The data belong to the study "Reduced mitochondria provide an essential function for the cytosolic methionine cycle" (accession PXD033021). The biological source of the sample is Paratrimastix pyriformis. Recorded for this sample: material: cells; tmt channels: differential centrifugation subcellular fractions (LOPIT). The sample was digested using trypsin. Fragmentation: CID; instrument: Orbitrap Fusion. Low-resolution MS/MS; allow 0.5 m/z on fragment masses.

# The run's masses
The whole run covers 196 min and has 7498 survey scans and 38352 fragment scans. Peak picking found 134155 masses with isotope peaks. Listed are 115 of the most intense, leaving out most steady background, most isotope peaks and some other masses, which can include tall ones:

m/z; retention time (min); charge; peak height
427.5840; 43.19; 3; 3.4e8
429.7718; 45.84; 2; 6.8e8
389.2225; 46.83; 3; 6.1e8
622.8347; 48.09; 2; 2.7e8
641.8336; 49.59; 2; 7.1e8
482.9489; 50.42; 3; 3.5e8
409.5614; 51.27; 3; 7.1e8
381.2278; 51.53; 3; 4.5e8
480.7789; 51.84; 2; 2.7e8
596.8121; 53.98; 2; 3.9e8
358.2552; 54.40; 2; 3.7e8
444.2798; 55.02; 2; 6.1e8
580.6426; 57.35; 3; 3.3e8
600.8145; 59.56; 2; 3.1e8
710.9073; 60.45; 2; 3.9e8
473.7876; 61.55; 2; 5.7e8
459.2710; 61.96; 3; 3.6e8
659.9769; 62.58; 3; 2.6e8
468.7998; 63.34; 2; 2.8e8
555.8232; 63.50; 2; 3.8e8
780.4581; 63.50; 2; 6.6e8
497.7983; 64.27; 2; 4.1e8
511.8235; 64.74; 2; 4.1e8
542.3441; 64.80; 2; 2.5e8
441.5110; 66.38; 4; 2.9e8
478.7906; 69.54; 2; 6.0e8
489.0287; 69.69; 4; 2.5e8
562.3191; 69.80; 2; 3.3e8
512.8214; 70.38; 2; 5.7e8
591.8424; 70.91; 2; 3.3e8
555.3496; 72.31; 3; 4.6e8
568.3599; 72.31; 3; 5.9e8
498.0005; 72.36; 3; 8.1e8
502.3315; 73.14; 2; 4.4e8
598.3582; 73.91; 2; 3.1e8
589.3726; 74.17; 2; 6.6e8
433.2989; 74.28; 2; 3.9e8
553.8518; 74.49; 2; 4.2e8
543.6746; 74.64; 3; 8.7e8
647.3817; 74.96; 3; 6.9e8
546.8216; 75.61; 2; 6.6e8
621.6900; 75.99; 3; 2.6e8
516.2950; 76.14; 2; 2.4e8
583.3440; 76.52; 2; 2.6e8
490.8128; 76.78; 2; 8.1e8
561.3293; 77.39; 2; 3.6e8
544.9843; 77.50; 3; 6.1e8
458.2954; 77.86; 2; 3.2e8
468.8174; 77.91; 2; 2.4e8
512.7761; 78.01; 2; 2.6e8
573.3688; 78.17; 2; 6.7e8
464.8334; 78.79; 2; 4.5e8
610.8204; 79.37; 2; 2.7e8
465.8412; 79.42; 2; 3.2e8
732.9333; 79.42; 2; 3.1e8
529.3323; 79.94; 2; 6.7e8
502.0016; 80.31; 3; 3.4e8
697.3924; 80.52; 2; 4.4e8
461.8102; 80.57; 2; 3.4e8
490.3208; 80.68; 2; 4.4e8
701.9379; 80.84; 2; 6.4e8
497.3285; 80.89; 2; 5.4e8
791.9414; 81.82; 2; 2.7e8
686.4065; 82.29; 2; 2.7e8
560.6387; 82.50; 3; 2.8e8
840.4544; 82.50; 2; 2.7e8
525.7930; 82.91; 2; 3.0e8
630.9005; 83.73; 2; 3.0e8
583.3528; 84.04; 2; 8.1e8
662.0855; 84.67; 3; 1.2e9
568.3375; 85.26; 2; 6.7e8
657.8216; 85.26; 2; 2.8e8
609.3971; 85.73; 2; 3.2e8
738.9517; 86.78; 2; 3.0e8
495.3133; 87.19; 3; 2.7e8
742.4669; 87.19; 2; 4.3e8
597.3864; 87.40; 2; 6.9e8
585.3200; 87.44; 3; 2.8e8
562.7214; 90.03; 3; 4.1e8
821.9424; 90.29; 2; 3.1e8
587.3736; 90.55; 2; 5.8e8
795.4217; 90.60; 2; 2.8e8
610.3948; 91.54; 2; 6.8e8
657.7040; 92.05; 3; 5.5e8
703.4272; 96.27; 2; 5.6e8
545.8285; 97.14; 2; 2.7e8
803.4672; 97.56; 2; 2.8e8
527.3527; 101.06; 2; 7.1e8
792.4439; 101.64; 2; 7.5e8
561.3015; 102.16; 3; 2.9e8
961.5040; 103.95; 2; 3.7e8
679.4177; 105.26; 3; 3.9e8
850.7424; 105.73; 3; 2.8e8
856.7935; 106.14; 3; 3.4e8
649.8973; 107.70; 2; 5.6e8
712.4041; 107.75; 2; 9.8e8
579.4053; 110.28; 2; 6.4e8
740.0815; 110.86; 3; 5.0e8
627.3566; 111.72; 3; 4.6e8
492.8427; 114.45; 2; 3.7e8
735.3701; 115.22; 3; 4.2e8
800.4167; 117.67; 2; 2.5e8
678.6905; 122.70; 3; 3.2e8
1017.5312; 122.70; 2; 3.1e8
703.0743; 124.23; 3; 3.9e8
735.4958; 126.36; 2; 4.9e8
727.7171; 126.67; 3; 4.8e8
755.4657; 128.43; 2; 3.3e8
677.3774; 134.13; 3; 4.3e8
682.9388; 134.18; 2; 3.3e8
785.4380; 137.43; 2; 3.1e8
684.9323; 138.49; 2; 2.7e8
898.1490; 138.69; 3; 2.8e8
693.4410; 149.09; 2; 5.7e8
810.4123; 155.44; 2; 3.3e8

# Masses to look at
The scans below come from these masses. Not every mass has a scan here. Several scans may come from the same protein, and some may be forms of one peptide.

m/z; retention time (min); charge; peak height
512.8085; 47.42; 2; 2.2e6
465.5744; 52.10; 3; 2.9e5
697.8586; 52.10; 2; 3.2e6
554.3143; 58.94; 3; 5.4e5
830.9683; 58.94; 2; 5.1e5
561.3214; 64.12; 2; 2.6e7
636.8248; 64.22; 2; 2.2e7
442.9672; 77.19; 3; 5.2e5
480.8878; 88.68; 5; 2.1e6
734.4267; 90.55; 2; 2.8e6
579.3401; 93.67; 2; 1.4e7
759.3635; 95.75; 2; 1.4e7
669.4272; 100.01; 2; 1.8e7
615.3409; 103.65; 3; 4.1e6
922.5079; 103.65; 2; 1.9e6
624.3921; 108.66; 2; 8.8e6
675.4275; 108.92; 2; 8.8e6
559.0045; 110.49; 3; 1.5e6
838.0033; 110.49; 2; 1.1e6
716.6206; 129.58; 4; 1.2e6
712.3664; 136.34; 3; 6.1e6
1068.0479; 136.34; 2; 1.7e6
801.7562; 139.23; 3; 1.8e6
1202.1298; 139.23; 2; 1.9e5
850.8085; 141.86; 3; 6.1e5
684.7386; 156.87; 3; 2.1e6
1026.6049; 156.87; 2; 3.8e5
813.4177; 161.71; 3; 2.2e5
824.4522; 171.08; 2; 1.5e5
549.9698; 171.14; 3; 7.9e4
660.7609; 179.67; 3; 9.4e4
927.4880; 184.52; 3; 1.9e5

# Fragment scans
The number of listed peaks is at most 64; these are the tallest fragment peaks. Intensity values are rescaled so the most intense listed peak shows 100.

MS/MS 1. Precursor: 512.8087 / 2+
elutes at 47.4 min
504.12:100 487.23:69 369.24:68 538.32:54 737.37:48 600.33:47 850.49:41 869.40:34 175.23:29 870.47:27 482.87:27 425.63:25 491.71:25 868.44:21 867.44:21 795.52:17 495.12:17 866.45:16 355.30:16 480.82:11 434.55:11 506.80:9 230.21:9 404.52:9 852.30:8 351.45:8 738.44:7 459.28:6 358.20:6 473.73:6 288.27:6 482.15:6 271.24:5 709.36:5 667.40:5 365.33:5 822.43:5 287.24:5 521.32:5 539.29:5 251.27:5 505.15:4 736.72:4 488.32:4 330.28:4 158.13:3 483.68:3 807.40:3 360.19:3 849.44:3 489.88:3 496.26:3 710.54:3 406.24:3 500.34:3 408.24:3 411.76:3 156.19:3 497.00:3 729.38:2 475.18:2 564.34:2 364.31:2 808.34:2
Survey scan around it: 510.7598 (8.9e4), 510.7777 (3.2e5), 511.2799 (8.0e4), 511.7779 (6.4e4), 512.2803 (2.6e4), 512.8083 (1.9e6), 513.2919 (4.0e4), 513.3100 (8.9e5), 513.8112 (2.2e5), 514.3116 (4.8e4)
Peak identities:
158.13 → y1-NH3
175.23 → y1
271.24 → y2-NH3
287.24 → b1
288.27 → y2
330.28 → a2
358.20 → b2
369.24 → b5^2
408.24 → y3-NH3
459.28 → a3
487.23 → b3
488.32 → b3 iso1
504.12 → precursor-H2O^2
521.32 → y4-NH3
538.32 → y4
539.29 → y4 iso1
600.33 → b4
667.40 → y5
709.36 → a5
737.37 → b5
850.49 → b6
Putative peptide: (tmt)-GAELHLR, probability 99%

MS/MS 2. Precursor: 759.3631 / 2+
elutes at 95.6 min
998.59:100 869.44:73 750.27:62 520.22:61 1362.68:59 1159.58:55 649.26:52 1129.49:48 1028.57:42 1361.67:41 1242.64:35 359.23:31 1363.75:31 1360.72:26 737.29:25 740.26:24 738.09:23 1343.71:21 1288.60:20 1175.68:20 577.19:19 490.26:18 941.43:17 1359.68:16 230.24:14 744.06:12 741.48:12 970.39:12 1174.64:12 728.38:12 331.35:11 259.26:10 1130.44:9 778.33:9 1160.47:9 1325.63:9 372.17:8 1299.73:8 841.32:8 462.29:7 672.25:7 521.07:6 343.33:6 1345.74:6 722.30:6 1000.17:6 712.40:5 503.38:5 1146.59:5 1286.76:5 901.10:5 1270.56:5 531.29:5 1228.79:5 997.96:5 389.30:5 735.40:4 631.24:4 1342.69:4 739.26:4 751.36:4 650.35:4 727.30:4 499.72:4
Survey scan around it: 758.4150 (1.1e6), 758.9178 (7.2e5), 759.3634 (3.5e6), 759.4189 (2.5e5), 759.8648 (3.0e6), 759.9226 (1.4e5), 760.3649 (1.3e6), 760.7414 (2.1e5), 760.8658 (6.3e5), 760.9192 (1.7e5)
Peak identities:
259.26 → y2-NH3
331.35 → a1
359.23 → b1
372.17 → y3-NH3
389.30 → y3
462.29 → a2
490.26 → b2
503.38 → y4-NH3
520.22 → y4
521.07 → y4 iso1
577.19 → b3
631.24 → y5-H2O
649.26 → y5
650.35 → y5 iso1
712.40 → a4
722.30 → b4-H2O
740.26 → b4
750.27 → precursor-H2O^2
778.33 → y6
841.32 → a5
869.44 → b5
941.43 → y7
970.39 → a6
998.59 → b6
1028.57 → y8
1129.49 → b7
1130.44 → b7 iso1
1159.58 → y9
1160.47 → y9 iso1
1242.64 → b8
1325.63 → b9-H2O
1343.71 → b9
Putative peptide: (tmt)-EMSYEEMLTR, probability 99%

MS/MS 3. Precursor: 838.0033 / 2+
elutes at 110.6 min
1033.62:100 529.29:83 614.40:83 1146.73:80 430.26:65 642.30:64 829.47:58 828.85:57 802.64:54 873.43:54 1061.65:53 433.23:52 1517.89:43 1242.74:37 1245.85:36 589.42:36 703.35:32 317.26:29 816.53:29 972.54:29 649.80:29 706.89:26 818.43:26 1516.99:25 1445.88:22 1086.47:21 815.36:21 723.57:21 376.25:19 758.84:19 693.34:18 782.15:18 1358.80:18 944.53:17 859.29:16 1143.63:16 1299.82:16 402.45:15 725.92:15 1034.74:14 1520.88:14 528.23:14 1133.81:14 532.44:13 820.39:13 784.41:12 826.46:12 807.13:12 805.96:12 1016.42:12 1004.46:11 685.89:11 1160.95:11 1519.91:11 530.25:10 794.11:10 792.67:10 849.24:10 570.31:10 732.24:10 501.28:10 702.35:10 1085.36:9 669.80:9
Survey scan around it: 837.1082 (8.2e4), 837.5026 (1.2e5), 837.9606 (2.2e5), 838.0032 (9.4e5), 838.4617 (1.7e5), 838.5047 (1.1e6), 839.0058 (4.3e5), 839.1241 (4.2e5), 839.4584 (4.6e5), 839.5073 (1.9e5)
Peak identities:
317.26 → b1
376.25 → y1
402.45 → a2
430.26 → b2
433.23 → y2
501.28 → a3
529.29 → b3
530.25 → b3 iso1
532.44 → y3
589.42 → y4
642.30 → b4
703.35 → y5
784.41 → b5-H2O
802.64 → b5
816.53 → y6
829.47 → precursor-H2O^2
873.43 → y7
972.54 → b7
1033.62 → y8
1034.74 → y8 iso1
1086.47 → b8
1143.63 → b9
1146.73 → y9
1242.74 → b10
1245.85 → y10
1299.82 → b11
1358.80 → y11
Putative peptide: (tmt)-SIVIC(cam)GLNGVGK(tmt), probability 99%

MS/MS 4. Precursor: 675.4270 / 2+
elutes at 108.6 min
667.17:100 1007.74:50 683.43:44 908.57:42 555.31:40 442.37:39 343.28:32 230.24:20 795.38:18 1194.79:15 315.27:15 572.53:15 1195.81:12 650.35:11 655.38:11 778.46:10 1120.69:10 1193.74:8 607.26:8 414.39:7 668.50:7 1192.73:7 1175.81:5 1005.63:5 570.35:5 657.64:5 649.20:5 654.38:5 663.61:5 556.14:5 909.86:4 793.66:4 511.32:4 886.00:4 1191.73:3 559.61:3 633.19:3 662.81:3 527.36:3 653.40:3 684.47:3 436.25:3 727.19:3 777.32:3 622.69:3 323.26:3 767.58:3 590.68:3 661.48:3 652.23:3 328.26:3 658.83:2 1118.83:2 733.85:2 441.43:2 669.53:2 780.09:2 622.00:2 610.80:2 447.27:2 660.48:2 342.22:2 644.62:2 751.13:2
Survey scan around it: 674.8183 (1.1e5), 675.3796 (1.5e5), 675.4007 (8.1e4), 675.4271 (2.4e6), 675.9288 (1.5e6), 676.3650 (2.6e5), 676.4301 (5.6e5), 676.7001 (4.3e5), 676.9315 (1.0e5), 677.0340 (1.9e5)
Peak identities:
315.27 → a1
328.26 → y3-NH3
343.28 → b1
414.39 → a2
442.37 → b2
527.36 → a3
555.31 → b3
556.14 → b3 iso1
570.35 → y5
650.35 → y6-NH3
655.38 → a4
683.43 → b4
684.47 → b4 iso1
778.46 → y7-NH3
795.38 → y7
908.57 → y8
1005.63 → b7
1007.74 → y9
1118.83 → b8
1175.81 → b9
Putative peptide: (tmt)-LVLQPPQLGR, probability 99%

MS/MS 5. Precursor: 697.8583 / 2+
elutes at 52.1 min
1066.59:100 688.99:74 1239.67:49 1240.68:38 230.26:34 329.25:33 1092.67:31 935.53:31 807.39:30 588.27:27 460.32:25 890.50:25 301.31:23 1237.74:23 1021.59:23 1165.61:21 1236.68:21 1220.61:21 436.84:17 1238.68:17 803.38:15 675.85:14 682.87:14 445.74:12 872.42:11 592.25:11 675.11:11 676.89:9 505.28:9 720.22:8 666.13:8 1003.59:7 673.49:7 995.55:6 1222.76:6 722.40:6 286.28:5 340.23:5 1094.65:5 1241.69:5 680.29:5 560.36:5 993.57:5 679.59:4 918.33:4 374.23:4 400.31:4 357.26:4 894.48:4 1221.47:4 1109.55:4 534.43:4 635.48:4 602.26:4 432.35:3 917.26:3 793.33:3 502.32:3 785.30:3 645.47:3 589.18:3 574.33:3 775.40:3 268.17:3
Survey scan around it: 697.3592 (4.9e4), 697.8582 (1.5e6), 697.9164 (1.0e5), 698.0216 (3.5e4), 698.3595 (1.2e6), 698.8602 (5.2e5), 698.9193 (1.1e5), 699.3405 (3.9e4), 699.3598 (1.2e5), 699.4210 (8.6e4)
Peak identities:
286.28 → y2-NH3
301.31 → a1
329.25 → b1
357.26 → y3-NH3
374.23 → y3
432.35 → a2
460.32 → b2
505.28 → y4
560.36 → a3
574.33 → y5-H2O
588.27 → b3
589.18 → b3 iso1
592.25 → y5
675.11 → b4
688.99 → precursor-H2O^2
720.22 → y6
775.40 → a5
803.38 → b5
807.39 → y7
872.42 → b6-H2O
890.50 → b6
935.53 → y8
993.57 → a7
1003.59 → b7-H2O
1021.59 → b7
1066.59 → y9
1092.67 → b8
1220.61 → b9
1221.47 → b9 iso1
Putative peptide: (tmt)-VMQSQSMAQR, probability 99%

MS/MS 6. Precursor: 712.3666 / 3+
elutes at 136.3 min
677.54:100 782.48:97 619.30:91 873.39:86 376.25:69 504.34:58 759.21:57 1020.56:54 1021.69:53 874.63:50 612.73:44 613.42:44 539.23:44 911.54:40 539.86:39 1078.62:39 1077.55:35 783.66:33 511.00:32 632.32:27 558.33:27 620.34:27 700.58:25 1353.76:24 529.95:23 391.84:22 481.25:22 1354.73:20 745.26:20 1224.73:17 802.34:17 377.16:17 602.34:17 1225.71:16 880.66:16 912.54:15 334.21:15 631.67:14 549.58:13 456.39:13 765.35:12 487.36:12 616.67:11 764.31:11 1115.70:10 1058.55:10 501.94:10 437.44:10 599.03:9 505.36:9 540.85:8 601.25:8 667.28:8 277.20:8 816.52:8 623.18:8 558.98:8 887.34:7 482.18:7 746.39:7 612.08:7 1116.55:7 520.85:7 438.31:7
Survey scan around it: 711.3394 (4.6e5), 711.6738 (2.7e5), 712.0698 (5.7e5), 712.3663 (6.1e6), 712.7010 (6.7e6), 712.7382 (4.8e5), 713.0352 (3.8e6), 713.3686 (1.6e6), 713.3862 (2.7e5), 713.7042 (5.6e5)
Peak identities:
376.25 → y1
377.16 → y1 iso1
391.84 → y4^2
437.44 → b6^2
456.39 → y5^2
487.36 → y2-NH3
501.94 → b7-H2O^2
504.34 → y2
505.36 → y2 iso1
511.00 → b7^2
520.85 → y6-H2O^2
529.95 → y6^2
539.23 → b8^2
558.33 → y7^2
602.34 → y3-NH3
612.73 → b9^2
619.30 → y3
620.34 → y3 iso1
631.67 → y8^2
632.32 → b3
667.28 → y9^2
677.54 → b10^2
759.21 → b11^2
765.35 → y4-NH3
782.48 → y4
783.66 → y4 iso1
802.34 → b5
816.52 → b12^2
873.39 → b6
880.66 → b13^2
911.54 → y5
912.54 → y5 iso1
1020.56 → b7
1058.55 → y6
1077.55 → b8
1115.70 → y7
1116.55 → y7 iso1
1224.73 → b9
1225.71 → b9 iso1
1353.76 → b10
1354.73 → b10 iso1
Putative peptide: (tmt)-LC(cam)ELGAFGFEYDQK(tmt), probability 99%

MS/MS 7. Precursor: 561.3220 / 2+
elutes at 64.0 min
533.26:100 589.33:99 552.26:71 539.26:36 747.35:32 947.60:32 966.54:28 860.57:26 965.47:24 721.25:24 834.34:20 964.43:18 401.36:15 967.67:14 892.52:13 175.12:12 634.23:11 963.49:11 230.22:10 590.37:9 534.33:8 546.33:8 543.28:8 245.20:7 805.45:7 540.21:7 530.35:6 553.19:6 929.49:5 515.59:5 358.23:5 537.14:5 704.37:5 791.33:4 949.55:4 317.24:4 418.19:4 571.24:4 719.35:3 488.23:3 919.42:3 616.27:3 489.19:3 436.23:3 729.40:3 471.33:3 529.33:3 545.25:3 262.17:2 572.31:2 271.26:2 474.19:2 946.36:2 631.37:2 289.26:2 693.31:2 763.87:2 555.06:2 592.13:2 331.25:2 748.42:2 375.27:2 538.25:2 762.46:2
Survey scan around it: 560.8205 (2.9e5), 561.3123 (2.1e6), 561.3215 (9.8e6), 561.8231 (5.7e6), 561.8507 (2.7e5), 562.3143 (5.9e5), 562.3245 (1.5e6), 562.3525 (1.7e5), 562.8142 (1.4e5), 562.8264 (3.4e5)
Peak identities:
175.12 → y1
262.17 → y2
289.26 → a1
317.24 → b1
358.23 → y3-NH3
375.27 → y3
418.19 → b2
471.33 → y4-NH3
488.23 → y4
533.26 → b3
534.33 → b3 iso1
552.26 → precursor-H2O^2
589.33 → y5
590.37 → y5 iso1
616.27 → b4-H2O
634.23 → b4
704.37 → y6
729.40 → b5-H2O
747.35 → b5
748.42 → b5 iso1
805.45 → y7
860.57 → b6
929.49 → b7-H2O
947.60 → b7
Putative peptide: (tmt)-STDTLLSR, probability 99%

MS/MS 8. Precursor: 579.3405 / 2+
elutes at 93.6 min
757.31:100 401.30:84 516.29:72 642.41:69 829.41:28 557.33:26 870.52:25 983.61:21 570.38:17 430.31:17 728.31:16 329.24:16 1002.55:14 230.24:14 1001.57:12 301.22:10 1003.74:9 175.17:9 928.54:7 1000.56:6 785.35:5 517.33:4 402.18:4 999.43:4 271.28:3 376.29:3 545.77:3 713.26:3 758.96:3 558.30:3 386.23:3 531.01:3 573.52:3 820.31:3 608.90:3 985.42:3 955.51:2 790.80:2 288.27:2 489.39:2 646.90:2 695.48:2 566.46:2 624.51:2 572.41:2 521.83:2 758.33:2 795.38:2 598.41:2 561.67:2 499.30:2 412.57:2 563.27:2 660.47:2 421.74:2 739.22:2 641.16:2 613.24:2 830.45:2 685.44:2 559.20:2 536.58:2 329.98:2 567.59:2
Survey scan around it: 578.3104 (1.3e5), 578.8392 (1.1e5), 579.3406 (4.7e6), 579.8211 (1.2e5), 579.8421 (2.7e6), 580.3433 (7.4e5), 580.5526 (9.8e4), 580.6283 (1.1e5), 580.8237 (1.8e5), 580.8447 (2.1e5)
Peak identities:
175.17 → y1
271.28 → y2-NH3
288.27 → y2
301.22 → a1
329.24 → b1
401.30 → y3
402.18 → y3 iso1
430.31 → b2
516.29 → y4
517.33 → y4 iso1
570.38 → precursor-H2O^2
624.51 → b4-H2O
642.41 → b4
728.31 → y6
757.31 → b5
758.33 → b5 iso1
829.41 → y7
830.45 → y7 iso1
870.52 → b6
983.61 → b7
Putative peptide: (tmt)-VTPDDILR, probability 99%

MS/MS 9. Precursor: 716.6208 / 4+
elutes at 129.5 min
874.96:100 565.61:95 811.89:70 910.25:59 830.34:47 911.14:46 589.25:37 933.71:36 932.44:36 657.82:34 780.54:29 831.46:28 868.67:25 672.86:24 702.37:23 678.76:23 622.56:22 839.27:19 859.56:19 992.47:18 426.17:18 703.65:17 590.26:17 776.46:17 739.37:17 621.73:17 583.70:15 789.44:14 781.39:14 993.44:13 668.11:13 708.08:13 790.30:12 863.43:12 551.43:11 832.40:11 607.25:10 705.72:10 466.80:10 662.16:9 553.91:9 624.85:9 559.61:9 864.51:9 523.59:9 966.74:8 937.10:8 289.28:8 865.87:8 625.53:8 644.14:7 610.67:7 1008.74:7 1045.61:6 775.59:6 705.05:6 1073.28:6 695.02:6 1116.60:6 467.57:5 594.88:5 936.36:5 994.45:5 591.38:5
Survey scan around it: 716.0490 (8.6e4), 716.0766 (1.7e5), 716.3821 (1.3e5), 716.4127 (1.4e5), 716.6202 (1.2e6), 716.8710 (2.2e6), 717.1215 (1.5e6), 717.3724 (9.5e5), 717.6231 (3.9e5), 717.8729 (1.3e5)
Peak identities:
289.28 → y2
426.17 → y3
466.80 → y7^2
565.61 → b7^2
589.25 → y4
590.26 → y4 iso1
621.73 → b8^2
624.85 → y16^3
657.82 → b9^2
702.37 → y5
739.37 → b10^2
780.54 → b11-H2O^2
789.44 → b11^2
811.89 → y14^2
863.43 → b5
910.25 → b14^2
932.44 → y7
936.36 → y16^2
966.74 → b15^2
992.47 → b6
993.44 → b6 iso1
1045.61 → y8
1116.60 → y9
Putative peptide: (tmt)-NLYNEEHIAYTVAAITELYHNR, probability 99%

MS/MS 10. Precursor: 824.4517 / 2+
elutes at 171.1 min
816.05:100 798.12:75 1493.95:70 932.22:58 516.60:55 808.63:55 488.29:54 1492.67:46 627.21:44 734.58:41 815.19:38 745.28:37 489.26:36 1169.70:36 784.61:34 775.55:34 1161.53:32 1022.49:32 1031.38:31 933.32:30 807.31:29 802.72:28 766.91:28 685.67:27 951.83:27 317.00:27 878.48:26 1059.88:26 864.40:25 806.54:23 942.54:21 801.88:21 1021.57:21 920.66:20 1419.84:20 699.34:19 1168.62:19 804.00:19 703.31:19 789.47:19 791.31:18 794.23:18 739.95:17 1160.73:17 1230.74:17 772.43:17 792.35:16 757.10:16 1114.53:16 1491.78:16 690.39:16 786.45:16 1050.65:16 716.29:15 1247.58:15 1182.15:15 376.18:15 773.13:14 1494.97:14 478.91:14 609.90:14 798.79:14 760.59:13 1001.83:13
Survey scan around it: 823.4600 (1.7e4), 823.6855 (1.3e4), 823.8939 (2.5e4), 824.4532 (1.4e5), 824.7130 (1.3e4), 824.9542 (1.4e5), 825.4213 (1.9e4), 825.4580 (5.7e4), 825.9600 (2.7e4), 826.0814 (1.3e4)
Peak identities:
317.00 → b1
488.29 → y4
627.21 → b3
699.34 → y6-NH3
716.29 → y6
815.19 → precursor-H2O^2
932.22 → b6
933.32 → b6 iso1
1021.57 → y9
1031.38 → b7
1168.62 → y10
1247.58 → b9
Putative peptide: (tmt)-SYFASFVESLLR, probability 99%

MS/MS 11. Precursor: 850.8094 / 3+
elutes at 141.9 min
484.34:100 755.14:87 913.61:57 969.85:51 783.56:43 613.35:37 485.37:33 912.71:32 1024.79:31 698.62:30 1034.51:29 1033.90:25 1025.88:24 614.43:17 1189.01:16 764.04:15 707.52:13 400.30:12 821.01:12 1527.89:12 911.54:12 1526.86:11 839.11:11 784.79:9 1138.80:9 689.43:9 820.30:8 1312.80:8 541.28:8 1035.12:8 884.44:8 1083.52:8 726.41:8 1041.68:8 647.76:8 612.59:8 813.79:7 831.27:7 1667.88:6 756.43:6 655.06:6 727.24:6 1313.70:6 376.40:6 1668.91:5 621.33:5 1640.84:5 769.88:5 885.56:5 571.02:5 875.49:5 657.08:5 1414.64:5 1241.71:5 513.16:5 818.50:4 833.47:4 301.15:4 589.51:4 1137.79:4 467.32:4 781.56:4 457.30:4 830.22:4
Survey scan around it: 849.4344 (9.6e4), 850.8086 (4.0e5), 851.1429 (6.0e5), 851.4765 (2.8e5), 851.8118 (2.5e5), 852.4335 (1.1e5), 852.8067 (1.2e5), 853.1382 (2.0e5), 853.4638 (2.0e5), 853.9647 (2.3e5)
Peak identities:
301.15 → b1
400.30 → b2
457.30 → b3
467.32 → y4-NH3
484.34 → y4
485.37 → y4 iso1
613.35 → y5
614.43 → y5 iso1
621.33 → b11^2
647.76 → b12-H2O^2
657.08 → b12^2
698.62 → b13-H2O^2
707.52 → b13^2
755.14 → b14-H2O^2
764.04 → b14^2
783.56 → y7
820.30 → b15^2
875.49 → b16-H2O^2
884.44 → b16^2
911.54 → y8
912.71 → y17^2 or b17^2
969.85 → b18^2
1024.79 → y9
1025.88 → y9 iso1
1034.51 → b19^2
1083.52 → b9
1137.79 → y10
1189.01 → b22^2
1241.71 → b11
1312.80 → b12
1313.70 → b12 iso1
1526.86 → b14
1527.89 → b14 iso1
Putative peptide: (tmt)-AVGPTANDQGTATILQGLEPLVR, probability 99%

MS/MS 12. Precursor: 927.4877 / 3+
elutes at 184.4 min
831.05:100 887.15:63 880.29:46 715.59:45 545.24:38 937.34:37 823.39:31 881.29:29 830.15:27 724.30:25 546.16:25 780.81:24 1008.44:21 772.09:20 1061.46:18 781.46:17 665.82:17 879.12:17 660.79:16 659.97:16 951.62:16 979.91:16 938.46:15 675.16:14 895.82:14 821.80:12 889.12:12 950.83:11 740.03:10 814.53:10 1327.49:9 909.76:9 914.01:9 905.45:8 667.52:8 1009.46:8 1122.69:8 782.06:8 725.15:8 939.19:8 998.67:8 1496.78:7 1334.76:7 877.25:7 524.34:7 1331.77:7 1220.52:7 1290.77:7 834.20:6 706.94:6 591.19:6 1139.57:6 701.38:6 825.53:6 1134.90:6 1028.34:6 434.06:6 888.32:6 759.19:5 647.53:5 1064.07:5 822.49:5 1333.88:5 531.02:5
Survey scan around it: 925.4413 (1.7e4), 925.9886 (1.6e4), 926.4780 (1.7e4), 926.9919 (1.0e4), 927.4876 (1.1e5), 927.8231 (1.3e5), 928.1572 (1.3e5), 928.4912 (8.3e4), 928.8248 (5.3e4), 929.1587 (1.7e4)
Peak identities:
545.24 → y4
667.52 → y12^2
715.59 → b12-H2O^2
724.30 → b12^2
772.09 → b13-H2O^2
780.81 → b13^2
814.53 → b6
823.39 → y6
880.29 → y7
881.29 → y7 iso1
887.15 → b15^2
937.34 → y8
938.46 → y8 iso1
950.83 → b17^2
979.91 → b18^2
1008.44 → y9
1009.46 → y9 iso1
1061.46 → b19^2
1220.52 → y11
1331.77 → b11-NH3
Putative peptide: (tmt)-TTVDPATFANTVLVIAGGYDPLC(cam)R, probability 90%

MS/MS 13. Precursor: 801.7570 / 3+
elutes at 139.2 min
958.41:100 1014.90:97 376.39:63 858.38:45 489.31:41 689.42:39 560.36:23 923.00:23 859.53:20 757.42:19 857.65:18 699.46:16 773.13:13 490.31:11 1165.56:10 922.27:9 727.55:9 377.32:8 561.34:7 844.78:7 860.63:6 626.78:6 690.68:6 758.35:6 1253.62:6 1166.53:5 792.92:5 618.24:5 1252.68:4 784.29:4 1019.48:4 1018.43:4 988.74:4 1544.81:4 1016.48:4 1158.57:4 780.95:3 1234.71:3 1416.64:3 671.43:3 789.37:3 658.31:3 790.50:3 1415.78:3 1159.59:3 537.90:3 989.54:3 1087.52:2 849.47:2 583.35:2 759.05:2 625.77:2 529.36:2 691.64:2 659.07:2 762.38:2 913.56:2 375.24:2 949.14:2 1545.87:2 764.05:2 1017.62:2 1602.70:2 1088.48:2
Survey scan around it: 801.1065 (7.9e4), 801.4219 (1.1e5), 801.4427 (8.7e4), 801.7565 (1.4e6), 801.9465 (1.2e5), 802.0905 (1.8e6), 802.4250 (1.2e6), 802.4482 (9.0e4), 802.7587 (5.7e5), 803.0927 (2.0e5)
Peak identities:
376.39 → y1
377.32 → y1 iso1
489.31 → y2
490.31 → y2 iso1
529.36 → b3
560.36 → y3
561.34 → y3 iso1
583.35 → b8^2
626.78 → b9^2
658.31 → b4
671.43 → y4-H2O
689.42 → y4
699.46 → b10-H2O^2
757.42 → b5
758.35 → b5 iso1
773.13 → b11^2 or y11^2
857.65 → b13^2
859.53 → y6
860.63 → y6 iso1
913.56 → b14-H2O^2
922.27 → b14^2
958.41 → b15^2
1014.90 → b16^2
1018.43 → b7
1165.56 → b8
1166.53 → b8 iso1
1252.68 → b9
1415.78 → b10
1544.81 → b11
Putative peptide: (tmt)-ADIEVTC(cam)FSYEGIEAIK(tmt), probability 99%

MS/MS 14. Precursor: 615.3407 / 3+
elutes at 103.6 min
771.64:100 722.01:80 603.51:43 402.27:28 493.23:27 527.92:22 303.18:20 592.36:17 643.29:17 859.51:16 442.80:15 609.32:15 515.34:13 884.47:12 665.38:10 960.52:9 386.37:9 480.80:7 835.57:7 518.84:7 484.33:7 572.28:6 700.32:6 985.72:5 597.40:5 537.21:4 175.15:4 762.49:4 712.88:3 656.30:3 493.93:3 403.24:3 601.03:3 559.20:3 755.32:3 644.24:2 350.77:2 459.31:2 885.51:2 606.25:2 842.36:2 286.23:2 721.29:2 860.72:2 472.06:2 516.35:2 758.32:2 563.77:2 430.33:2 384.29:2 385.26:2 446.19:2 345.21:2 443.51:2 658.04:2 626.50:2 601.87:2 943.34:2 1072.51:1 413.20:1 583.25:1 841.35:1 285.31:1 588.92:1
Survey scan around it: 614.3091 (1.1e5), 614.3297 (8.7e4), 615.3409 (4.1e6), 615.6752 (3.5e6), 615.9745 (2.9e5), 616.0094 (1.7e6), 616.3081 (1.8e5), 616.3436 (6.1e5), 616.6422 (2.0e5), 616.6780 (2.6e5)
Peak identities:
175.15 → y1
303.18 → y2
386.37 → b6^2
402.27 → y3
403.24 → y3 iso1
442.80 → b7^2
459.31 → b2
480.80 → y8^2
484.33 → b8-H2O^2
493.23 → b8^2
515.34 → y4
516.35 → y4 iso1
527.92 → b9-H2O^2
572.28 → b3
592.36 → b10-H2O^2 or y11-H2O^2
609.32 → precursor-H2O^3
643.29 → b4 or y5
656.30 → b11-H2O^2
665.38 → b11^2
700.32 → b5
712.88 → b12-H2O^2
722.01 → b12^2
755.32 → y6-NH3
762.49 → b13-H2O^2
771.64 → b13^2
835.57 → b14^2
859.51 → y7
884.47 → b7
885.51 → b7 iso1
960.52 → y8
Putative peptide: (tmt)-NDIAGALTSEQLVQR, probability 99%

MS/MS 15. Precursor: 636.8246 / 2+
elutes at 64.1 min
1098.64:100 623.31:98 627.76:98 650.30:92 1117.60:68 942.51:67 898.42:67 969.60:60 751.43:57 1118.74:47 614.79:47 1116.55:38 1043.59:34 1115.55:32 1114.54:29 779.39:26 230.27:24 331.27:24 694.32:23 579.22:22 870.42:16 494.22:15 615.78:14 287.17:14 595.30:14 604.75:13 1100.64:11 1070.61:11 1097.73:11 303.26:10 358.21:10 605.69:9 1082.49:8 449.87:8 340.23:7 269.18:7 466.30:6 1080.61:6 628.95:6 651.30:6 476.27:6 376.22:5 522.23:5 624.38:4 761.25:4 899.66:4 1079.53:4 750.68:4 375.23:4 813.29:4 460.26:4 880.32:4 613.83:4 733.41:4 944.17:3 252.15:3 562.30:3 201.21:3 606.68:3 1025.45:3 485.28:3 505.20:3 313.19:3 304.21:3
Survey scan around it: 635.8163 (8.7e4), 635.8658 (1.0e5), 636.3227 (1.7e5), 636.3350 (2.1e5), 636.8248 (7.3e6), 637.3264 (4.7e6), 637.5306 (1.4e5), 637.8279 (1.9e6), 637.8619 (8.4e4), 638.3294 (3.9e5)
Peak identities:
287.17 → y2-NH3
303.26 → a1
304.21 → y2
331.27 → b1
358.21 → y3-NH3
375.23 → y3
466.30 → a2
476.27 → b2-H2O
494.22 → b2
505.20 → y4-NH3
522.23 → y4
562.30 → y5-NH3
579.22 → y5
595.30 → a3
623.31 → b3
624.38 → b3 iso1
627.76 → precursor-H2O^2
650.30 → y6
651.30 → y6 iso1
694.32 → b4
733.41 → b5-H2O
751.43 → b5
779.39 → y7
870.42 → a6
898.42 → b6
942.51 → y8
969.60 → b7
1080.61 → b8-H2O
1098.64 → b8
Putative peptide: (tmt)-TYEAGFAER, probability 99%

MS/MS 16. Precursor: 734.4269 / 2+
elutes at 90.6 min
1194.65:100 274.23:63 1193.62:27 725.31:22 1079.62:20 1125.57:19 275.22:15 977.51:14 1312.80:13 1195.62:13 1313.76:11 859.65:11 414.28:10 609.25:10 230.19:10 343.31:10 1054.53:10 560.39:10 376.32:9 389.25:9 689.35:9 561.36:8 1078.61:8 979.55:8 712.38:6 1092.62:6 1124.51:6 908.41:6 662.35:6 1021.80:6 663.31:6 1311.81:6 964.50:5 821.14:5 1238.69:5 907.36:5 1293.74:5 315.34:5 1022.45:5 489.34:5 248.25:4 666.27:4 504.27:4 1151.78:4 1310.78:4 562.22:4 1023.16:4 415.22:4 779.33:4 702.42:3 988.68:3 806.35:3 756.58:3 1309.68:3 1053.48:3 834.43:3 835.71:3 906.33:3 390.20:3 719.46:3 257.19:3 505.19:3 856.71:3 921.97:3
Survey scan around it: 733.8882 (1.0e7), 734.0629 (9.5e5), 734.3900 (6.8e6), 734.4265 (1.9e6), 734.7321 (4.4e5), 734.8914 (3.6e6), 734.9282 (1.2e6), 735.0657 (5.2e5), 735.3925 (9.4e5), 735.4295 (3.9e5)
Relative to scan 13, the neutral mass is about 935.41 Da lighter. The peaks in common include that scan's y1, y2, y3, y4 and y6. Moved by the same mass: that scan's b11 to 609.25 (b3 here).
Peak identities:
376.32 → y1
489.34 → y2
560.39 → y3
609.25 → b3
666.27 → b4
689.35 → y4
725.31 → precursor-H2O^2
779.33 → b5
859.65 → y6
908.41 → b6
979.55 → b7
988.68 → y7
1092.62 → b8
1151.78 → y8
Putative peptide: (tmt)-SYEGIEAIK(tmt), probability 90%

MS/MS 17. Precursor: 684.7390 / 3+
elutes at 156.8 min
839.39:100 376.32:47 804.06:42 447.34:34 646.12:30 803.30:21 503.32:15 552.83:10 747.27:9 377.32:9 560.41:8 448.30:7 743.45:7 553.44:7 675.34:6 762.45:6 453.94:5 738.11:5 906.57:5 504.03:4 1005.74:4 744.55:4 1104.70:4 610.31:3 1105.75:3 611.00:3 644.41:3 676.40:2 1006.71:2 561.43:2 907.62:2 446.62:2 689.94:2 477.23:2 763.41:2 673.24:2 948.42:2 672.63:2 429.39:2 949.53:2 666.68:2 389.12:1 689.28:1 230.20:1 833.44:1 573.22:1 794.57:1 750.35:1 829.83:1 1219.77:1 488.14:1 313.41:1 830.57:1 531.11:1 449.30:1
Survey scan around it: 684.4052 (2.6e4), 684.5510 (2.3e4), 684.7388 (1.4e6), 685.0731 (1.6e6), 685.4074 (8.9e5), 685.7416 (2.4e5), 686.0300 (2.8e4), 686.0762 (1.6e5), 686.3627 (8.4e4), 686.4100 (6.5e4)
Peak identities:
376.32 → y1
377.32 → y1 iso1
447.34 → y2
448.30 → y2 iso1
503.32 → a3 or b7^2
552.83 → b8^2
560.41 → y3
561.43 → y3 iso1
610.31 → b9^2
644.41 → b4
646.12 → b10^2
675.34 → y4
676.40 → y4 iso1
738.11 → b12-H2O^2
743.45 → b5
747.27 → b12^2
762.45 → y5
763.41 → y5 iso1
803.30 → b13^2
839.39 → b14^2
906.57 → b6
907.62 → b6 iso1
1005.74 → b7
1006.71 → b7 iso1
1104.70 → b8
1105.75 → b8 iso1
1219.77 → b9
Putative peptide: (tmt)-TSLIVYVVDASDLAK(tmt), probability 99%

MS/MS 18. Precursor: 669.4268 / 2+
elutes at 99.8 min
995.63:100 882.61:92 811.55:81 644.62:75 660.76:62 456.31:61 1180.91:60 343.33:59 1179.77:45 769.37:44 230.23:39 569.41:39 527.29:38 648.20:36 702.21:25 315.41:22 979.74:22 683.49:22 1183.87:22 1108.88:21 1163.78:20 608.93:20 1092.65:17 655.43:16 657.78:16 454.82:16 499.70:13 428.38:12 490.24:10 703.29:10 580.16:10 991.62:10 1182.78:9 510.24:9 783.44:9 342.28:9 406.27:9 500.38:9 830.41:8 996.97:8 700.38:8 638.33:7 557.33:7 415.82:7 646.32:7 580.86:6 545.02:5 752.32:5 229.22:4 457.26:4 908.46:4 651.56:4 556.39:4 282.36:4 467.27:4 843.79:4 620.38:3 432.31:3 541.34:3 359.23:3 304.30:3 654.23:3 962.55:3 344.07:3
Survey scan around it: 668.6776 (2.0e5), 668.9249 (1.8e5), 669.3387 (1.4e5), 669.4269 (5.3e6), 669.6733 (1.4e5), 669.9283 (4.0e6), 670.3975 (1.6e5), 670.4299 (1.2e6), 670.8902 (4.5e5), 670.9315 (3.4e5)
Peak identities:
229.22 → y2-NH3
315.41 → a1
342.28 → y3-NH3
343.33 → b1
359.23 → y3
428.38 → a2
456.31 → b2
457.26 → b2 iso1
510.24 → y5-NH3
527.29 → y5
541.34 → a3
569.41 → b3
638.33 → y6-NH3
655.43 → y6
660.76 → precursor-H2O^2
683.49 → b4
769.37 → y7
811.55 → b5
882.61 → y8
908.46 → b6
962.55 → b7-NH3
979.74 → b7
995.63 → y9
1092.65 → b8
1163.78 → b9
Putative peptide: (tmt)-LILNQPALAR, probability 99%

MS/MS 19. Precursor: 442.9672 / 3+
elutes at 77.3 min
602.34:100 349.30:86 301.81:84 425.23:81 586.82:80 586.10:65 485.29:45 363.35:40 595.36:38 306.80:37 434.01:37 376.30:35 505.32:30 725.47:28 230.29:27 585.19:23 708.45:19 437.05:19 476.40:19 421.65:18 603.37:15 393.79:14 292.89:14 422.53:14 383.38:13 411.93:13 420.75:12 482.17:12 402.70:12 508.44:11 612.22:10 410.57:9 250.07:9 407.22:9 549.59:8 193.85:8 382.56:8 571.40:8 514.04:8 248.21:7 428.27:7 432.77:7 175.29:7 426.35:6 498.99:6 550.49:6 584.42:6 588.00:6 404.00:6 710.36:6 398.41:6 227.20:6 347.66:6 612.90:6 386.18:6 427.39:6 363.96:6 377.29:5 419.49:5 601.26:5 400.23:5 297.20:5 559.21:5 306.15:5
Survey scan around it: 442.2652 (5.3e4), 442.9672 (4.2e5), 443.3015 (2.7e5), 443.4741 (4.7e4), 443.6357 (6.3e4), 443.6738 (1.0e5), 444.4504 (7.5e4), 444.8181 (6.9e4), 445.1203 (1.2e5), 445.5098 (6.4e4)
Peak identities: no assignments
Putative peptide: no reliable match

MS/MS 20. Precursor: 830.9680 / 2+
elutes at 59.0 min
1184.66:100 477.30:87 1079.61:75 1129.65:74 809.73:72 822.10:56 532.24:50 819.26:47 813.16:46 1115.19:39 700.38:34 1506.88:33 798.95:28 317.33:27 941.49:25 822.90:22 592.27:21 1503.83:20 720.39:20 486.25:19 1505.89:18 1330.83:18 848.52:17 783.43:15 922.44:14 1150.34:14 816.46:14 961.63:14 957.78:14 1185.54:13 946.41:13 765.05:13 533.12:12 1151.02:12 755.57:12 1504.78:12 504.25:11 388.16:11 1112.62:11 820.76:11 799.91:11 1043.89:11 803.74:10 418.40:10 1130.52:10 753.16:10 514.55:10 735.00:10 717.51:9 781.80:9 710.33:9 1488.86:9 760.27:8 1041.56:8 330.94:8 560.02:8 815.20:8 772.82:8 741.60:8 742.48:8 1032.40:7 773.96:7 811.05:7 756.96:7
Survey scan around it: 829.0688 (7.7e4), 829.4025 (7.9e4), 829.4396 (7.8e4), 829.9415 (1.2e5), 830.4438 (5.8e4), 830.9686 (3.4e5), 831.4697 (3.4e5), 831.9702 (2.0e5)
Peak identities:
477.30 → y2
504.25 → a3
532.24 → b3
533.12 → b3 iso1
592.27 → y3
700.38 → b5
720.39 → y4
822.10 → precursor-H2O^2
848.52 → y5
941.49 → b7
961.63 → y6
1032.40 → y7
1041.56 → a8
1112.62 → y8-NH3
1129.65 → y8
1130.52 → y8 iso1
1184.66 → b9
1185.54 → b9 iso1
1330.83 → y10
Putative peptide: (tmt)-TSNPALQQDTK(tmt), probability 99%

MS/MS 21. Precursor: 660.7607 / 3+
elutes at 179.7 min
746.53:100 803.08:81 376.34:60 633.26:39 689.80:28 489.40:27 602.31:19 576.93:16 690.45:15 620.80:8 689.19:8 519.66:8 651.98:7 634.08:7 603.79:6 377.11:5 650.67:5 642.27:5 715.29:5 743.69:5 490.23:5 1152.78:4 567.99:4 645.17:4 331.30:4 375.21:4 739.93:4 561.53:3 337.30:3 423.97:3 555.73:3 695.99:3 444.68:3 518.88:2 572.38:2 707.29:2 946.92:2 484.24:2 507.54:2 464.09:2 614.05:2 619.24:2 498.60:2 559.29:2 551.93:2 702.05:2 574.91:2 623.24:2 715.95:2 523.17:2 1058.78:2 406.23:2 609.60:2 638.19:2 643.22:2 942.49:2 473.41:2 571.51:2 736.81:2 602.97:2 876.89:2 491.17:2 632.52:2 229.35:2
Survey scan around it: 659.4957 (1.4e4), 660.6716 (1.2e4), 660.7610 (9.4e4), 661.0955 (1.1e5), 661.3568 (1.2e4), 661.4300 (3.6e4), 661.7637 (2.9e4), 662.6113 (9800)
Peak identities:
331.30 → a1
376.34 → y1
489.40 → y2
490.23 → y2 iso1
576.93 → b9^2
602.31 → y3
633.26 → b10^2
689.80 → b11^2
746.53 → b12^2
803.08 → b13^2
1152.78 → b9
Putative peptide: (tmt)-EWALPIVGGLIILK(tmt), probability 90%

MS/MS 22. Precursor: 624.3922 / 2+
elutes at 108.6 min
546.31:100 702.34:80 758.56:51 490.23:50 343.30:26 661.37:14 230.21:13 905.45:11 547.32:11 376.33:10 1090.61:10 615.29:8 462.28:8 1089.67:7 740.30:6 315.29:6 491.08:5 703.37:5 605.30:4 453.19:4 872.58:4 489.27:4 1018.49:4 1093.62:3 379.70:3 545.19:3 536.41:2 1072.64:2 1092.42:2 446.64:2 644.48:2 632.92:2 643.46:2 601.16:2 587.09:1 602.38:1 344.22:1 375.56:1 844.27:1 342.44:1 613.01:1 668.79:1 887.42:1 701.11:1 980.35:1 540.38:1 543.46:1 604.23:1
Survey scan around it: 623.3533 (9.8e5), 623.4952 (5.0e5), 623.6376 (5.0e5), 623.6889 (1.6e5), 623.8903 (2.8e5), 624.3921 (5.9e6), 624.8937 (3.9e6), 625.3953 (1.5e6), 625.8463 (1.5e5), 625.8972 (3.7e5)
Peak identities:
315.29 → a1
343.30 → b1
376.33 → y1
379.70 → y5^2
453.19 → y6^2
462.28 → a2
489.27 → y2
490.23 → b2
491.08 → b2 iso1
546.31 → y3
547.32 → y3 iso1
615.29 → precursor-H2O^2
661.37 → y4
702.34 → b4
703.37 → b4 iso1
740.30 → y5-H2O
758.56 → y5
872.58 → b6
905.45 → y6
Putative peptide: (tmt)-LFPN(deam)GIK(tmt), probability 99%

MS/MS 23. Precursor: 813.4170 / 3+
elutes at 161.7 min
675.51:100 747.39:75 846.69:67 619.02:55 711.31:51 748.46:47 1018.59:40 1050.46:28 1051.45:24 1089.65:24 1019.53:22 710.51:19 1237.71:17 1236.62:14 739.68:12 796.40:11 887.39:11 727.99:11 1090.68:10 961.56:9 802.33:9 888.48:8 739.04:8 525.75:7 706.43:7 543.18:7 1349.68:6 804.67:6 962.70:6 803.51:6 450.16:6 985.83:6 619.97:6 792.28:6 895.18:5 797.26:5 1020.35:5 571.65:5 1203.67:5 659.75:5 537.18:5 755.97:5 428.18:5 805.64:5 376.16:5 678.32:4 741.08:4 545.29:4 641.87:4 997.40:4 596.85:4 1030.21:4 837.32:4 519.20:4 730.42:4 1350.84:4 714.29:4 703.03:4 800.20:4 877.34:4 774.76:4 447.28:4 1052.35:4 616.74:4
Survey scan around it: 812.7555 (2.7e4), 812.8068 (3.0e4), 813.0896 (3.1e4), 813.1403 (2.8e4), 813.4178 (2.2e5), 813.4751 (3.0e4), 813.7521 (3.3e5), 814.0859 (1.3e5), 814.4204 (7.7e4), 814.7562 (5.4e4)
Peak identities:
450.16 → y3
537.18 → y4
619.02 → b7^2
675.51 → b8^2
711.31 → b9^2
739.68 → b10^2
747.39 → y6
748.46 → y6 iso1
846.69 → b12^2 or y7
887.39 → b5
895.18 → b13^2
961.56 → y8
962.70 → y8 iso1
1018.59 → y9
1019.53 → y9 iso1
1050.46 → b6
1089.65 → y10
1090.68 → y10 iso1
1236.62 → b7
1349.68 → b8
1350.84 → b8 iso1
Putative peptide: (tmt)-EWQDVYWIAGDVPLSQFR, probability 99%

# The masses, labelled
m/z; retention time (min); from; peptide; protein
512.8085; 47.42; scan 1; (tmt)-GAELHLR; Tryptophanase (A0ABQ8UYJ3)
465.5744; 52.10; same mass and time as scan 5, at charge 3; (tmt)-VMQSQSMAQR; Tryptophanase (A0ABQ8UYJ3)
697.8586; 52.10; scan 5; (tmt)-VMQSQSMAQR; Tryptophanase (A0ABQ8UYJ3)
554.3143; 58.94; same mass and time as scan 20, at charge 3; (tmt)-TSNPALQQDTK(tmt); Eukaryotic translation initiation factor 2 subunit beta (A0ABQ8URW9)
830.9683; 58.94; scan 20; (tmt)-TSNPALQQDTK(tmt); Eukaryotic translation initiation factor 2 subunit beta (A0ABQ8URW9)
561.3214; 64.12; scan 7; (tmt)-STDTLLSR; Eukaryotic translation initiation factor 2 subunit beta (A0ABQ8URW9)
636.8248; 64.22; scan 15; (tmt)-TYEAGFAER; Tryptophanase (A0ABQ8UYJ3)
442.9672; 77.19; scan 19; unknown; -
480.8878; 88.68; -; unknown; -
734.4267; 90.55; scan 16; (tmt)-SYEGIEAIK(tmt); Eukaryotic translation initiation factor 2 subunit alpha (A0ABQ8UTP2)
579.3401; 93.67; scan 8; (tmt)-VTPDDILR; Eukaryotic translation initiation factor 2 subunit alpha (A0ABQ8UTP2)
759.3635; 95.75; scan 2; (tmt)-EMSYEEMLTR; Eukaryotic translation initiation factor 2 subunit beta (A0ABQ8URW9)
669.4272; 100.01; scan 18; (tmt)-LILNQPALAR; Tubulin binding cofactor C (A0ABQ8UVC7)
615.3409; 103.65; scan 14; (tmt)-NDIAGALTSEQLVQR; Tubulin binding cofactor C (A0ABQ8UVC7)
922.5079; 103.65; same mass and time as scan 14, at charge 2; (tmt)-NDIAGALTSEQLVQR; Tubulin binding cofactor C (A0ABQ8UVC7)
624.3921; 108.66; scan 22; (tmt)-LFPN(deam)GIK(tmt); Tubulin binding cofactor C (A0ABQ8UVC7)
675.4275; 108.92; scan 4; (tmt)-LVLQPPQLGR; Eukaryotic translation initiation factor 2 subunit beta (A0ABQ8URW9)
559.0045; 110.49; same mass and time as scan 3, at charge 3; (tmt)-SIVIC(cam)GLNGVGK(tmt); Tubulin binding cofactor C (A0ABQ8UVC7)
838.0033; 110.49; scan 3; (tmt)-SIVIC(cam)GLNGVGK(tmt); Tubulin binding cofactor C (A0ABQ8UVC7)
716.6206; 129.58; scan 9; (tmt)-NLYNEEHIAYTVAAITELYHNR; Tryptophanase (A0ABQ8UYJ3)
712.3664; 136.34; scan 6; (tmt)-LC(cam)ELGAFGFEYDQK(tmt); Tryptophanase (A0ABQ8UYJ3)
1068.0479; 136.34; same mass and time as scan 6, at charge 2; (tmt)-LC(cam)ELGAFGFEYDQK(tmt); Tryptophanase (A0ABQ8UYJ3)
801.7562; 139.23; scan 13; (tmt)-ADIEVTC(cam)FSYEGIEAIK(tmt); Eukaryotic translation initiation factor 2 subunit alpha (A0ABQ8UTP2)
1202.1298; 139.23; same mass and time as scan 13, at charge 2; (tmt)-ADIEVTC(cam)FSYEGIEAIK(tmt); Eukaryotic translation initiation factor 2 subunit alpha (A0ABQ8UTP2)
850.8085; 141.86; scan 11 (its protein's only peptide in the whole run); (tmt)-AVGPTANDQGTATILQGLEPLVR; Conserved oligomeric Golgi complex subunit 8 (A0ABQ8U977) (rests on one peptide)
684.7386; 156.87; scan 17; (tmt)-TSLIVYVVDASDLAK(tmt); Tubulin binding cofactor C (A0ABQ8UVC7)
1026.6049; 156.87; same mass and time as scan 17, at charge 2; (tmt)-TSLIVYVVDASDLAK(tmt); Tubulin binding cofactor C (A0ABQ8UVC7)
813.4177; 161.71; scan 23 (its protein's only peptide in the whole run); (tmt)-EWQDVYWIAGDVPLSQFR; Nudix hydrolase 3 (A0ABQ8UWA5) (rests on one peptide)
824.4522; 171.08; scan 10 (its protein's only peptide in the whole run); (tmt)-SYFASFVESLLR; Vacuolar protein 14 C-terminal Fig4-binding domain-containing protein (A0ABQ8UDT2) (rests on one peptide)
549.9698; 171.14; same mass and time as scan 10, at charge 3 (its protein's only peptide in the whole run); (tmt)-SYFASFVESLLR; Vacuolar protein 14 C-terminal Fig4-binding domain-containing protein (A0ABQ8UDT2) (rests on one peptide)
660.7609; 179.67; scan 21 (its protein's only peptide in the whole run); (tmt)-EWALPIVGGLIILK(tmt); Ras-GAP domain-containing protein (A0ABQ8U2L4) (rests on one peptide)
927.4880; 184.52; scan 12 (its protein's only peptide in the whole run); (tmt)-TTVDPATFANTVLVIAGGYDPLC(cam)R; Alpha-1,3/1,6-mannosyltransferase ALG2 (A0ABQ8UMC4) (rests on one peptide)

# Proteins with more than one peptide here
- Scans 1, 5, 6, 9 and 15: 5 peptides of Tryptophanase (PAPYR_1484, A0ABQ8UYJ3). These scans cover residues 296-304, 400-409, 461-474, 493-514 and 525-531 of its 558 residues.
- Scans 2, 4, 7 and 20: 4 peptides of Eukaryotic translation initiation factor 2 subunit beta (PAPYR_1563, A0ABQ8URW9). These scans cover residues 68-77, 84-104 and 178-185 of its 224 residues.
- Scans 3, 14, 17, 18 and 22: 5 peptides of Tubulin binding cofactor C (PAPYR_293, A0ABQ8UVC7). These scans cover residues 298-309, 391-405, 416-425 and 435-456 of its 1315 residues.
- Scans 8, 13 and 16: 3 peptides of Eukaryotic translation initiation factor 2 subunit alpha (PAPYR_1925, A0ABQ8UTP2). These scans cover residues 91-98 and 187-203 of its 348 residues.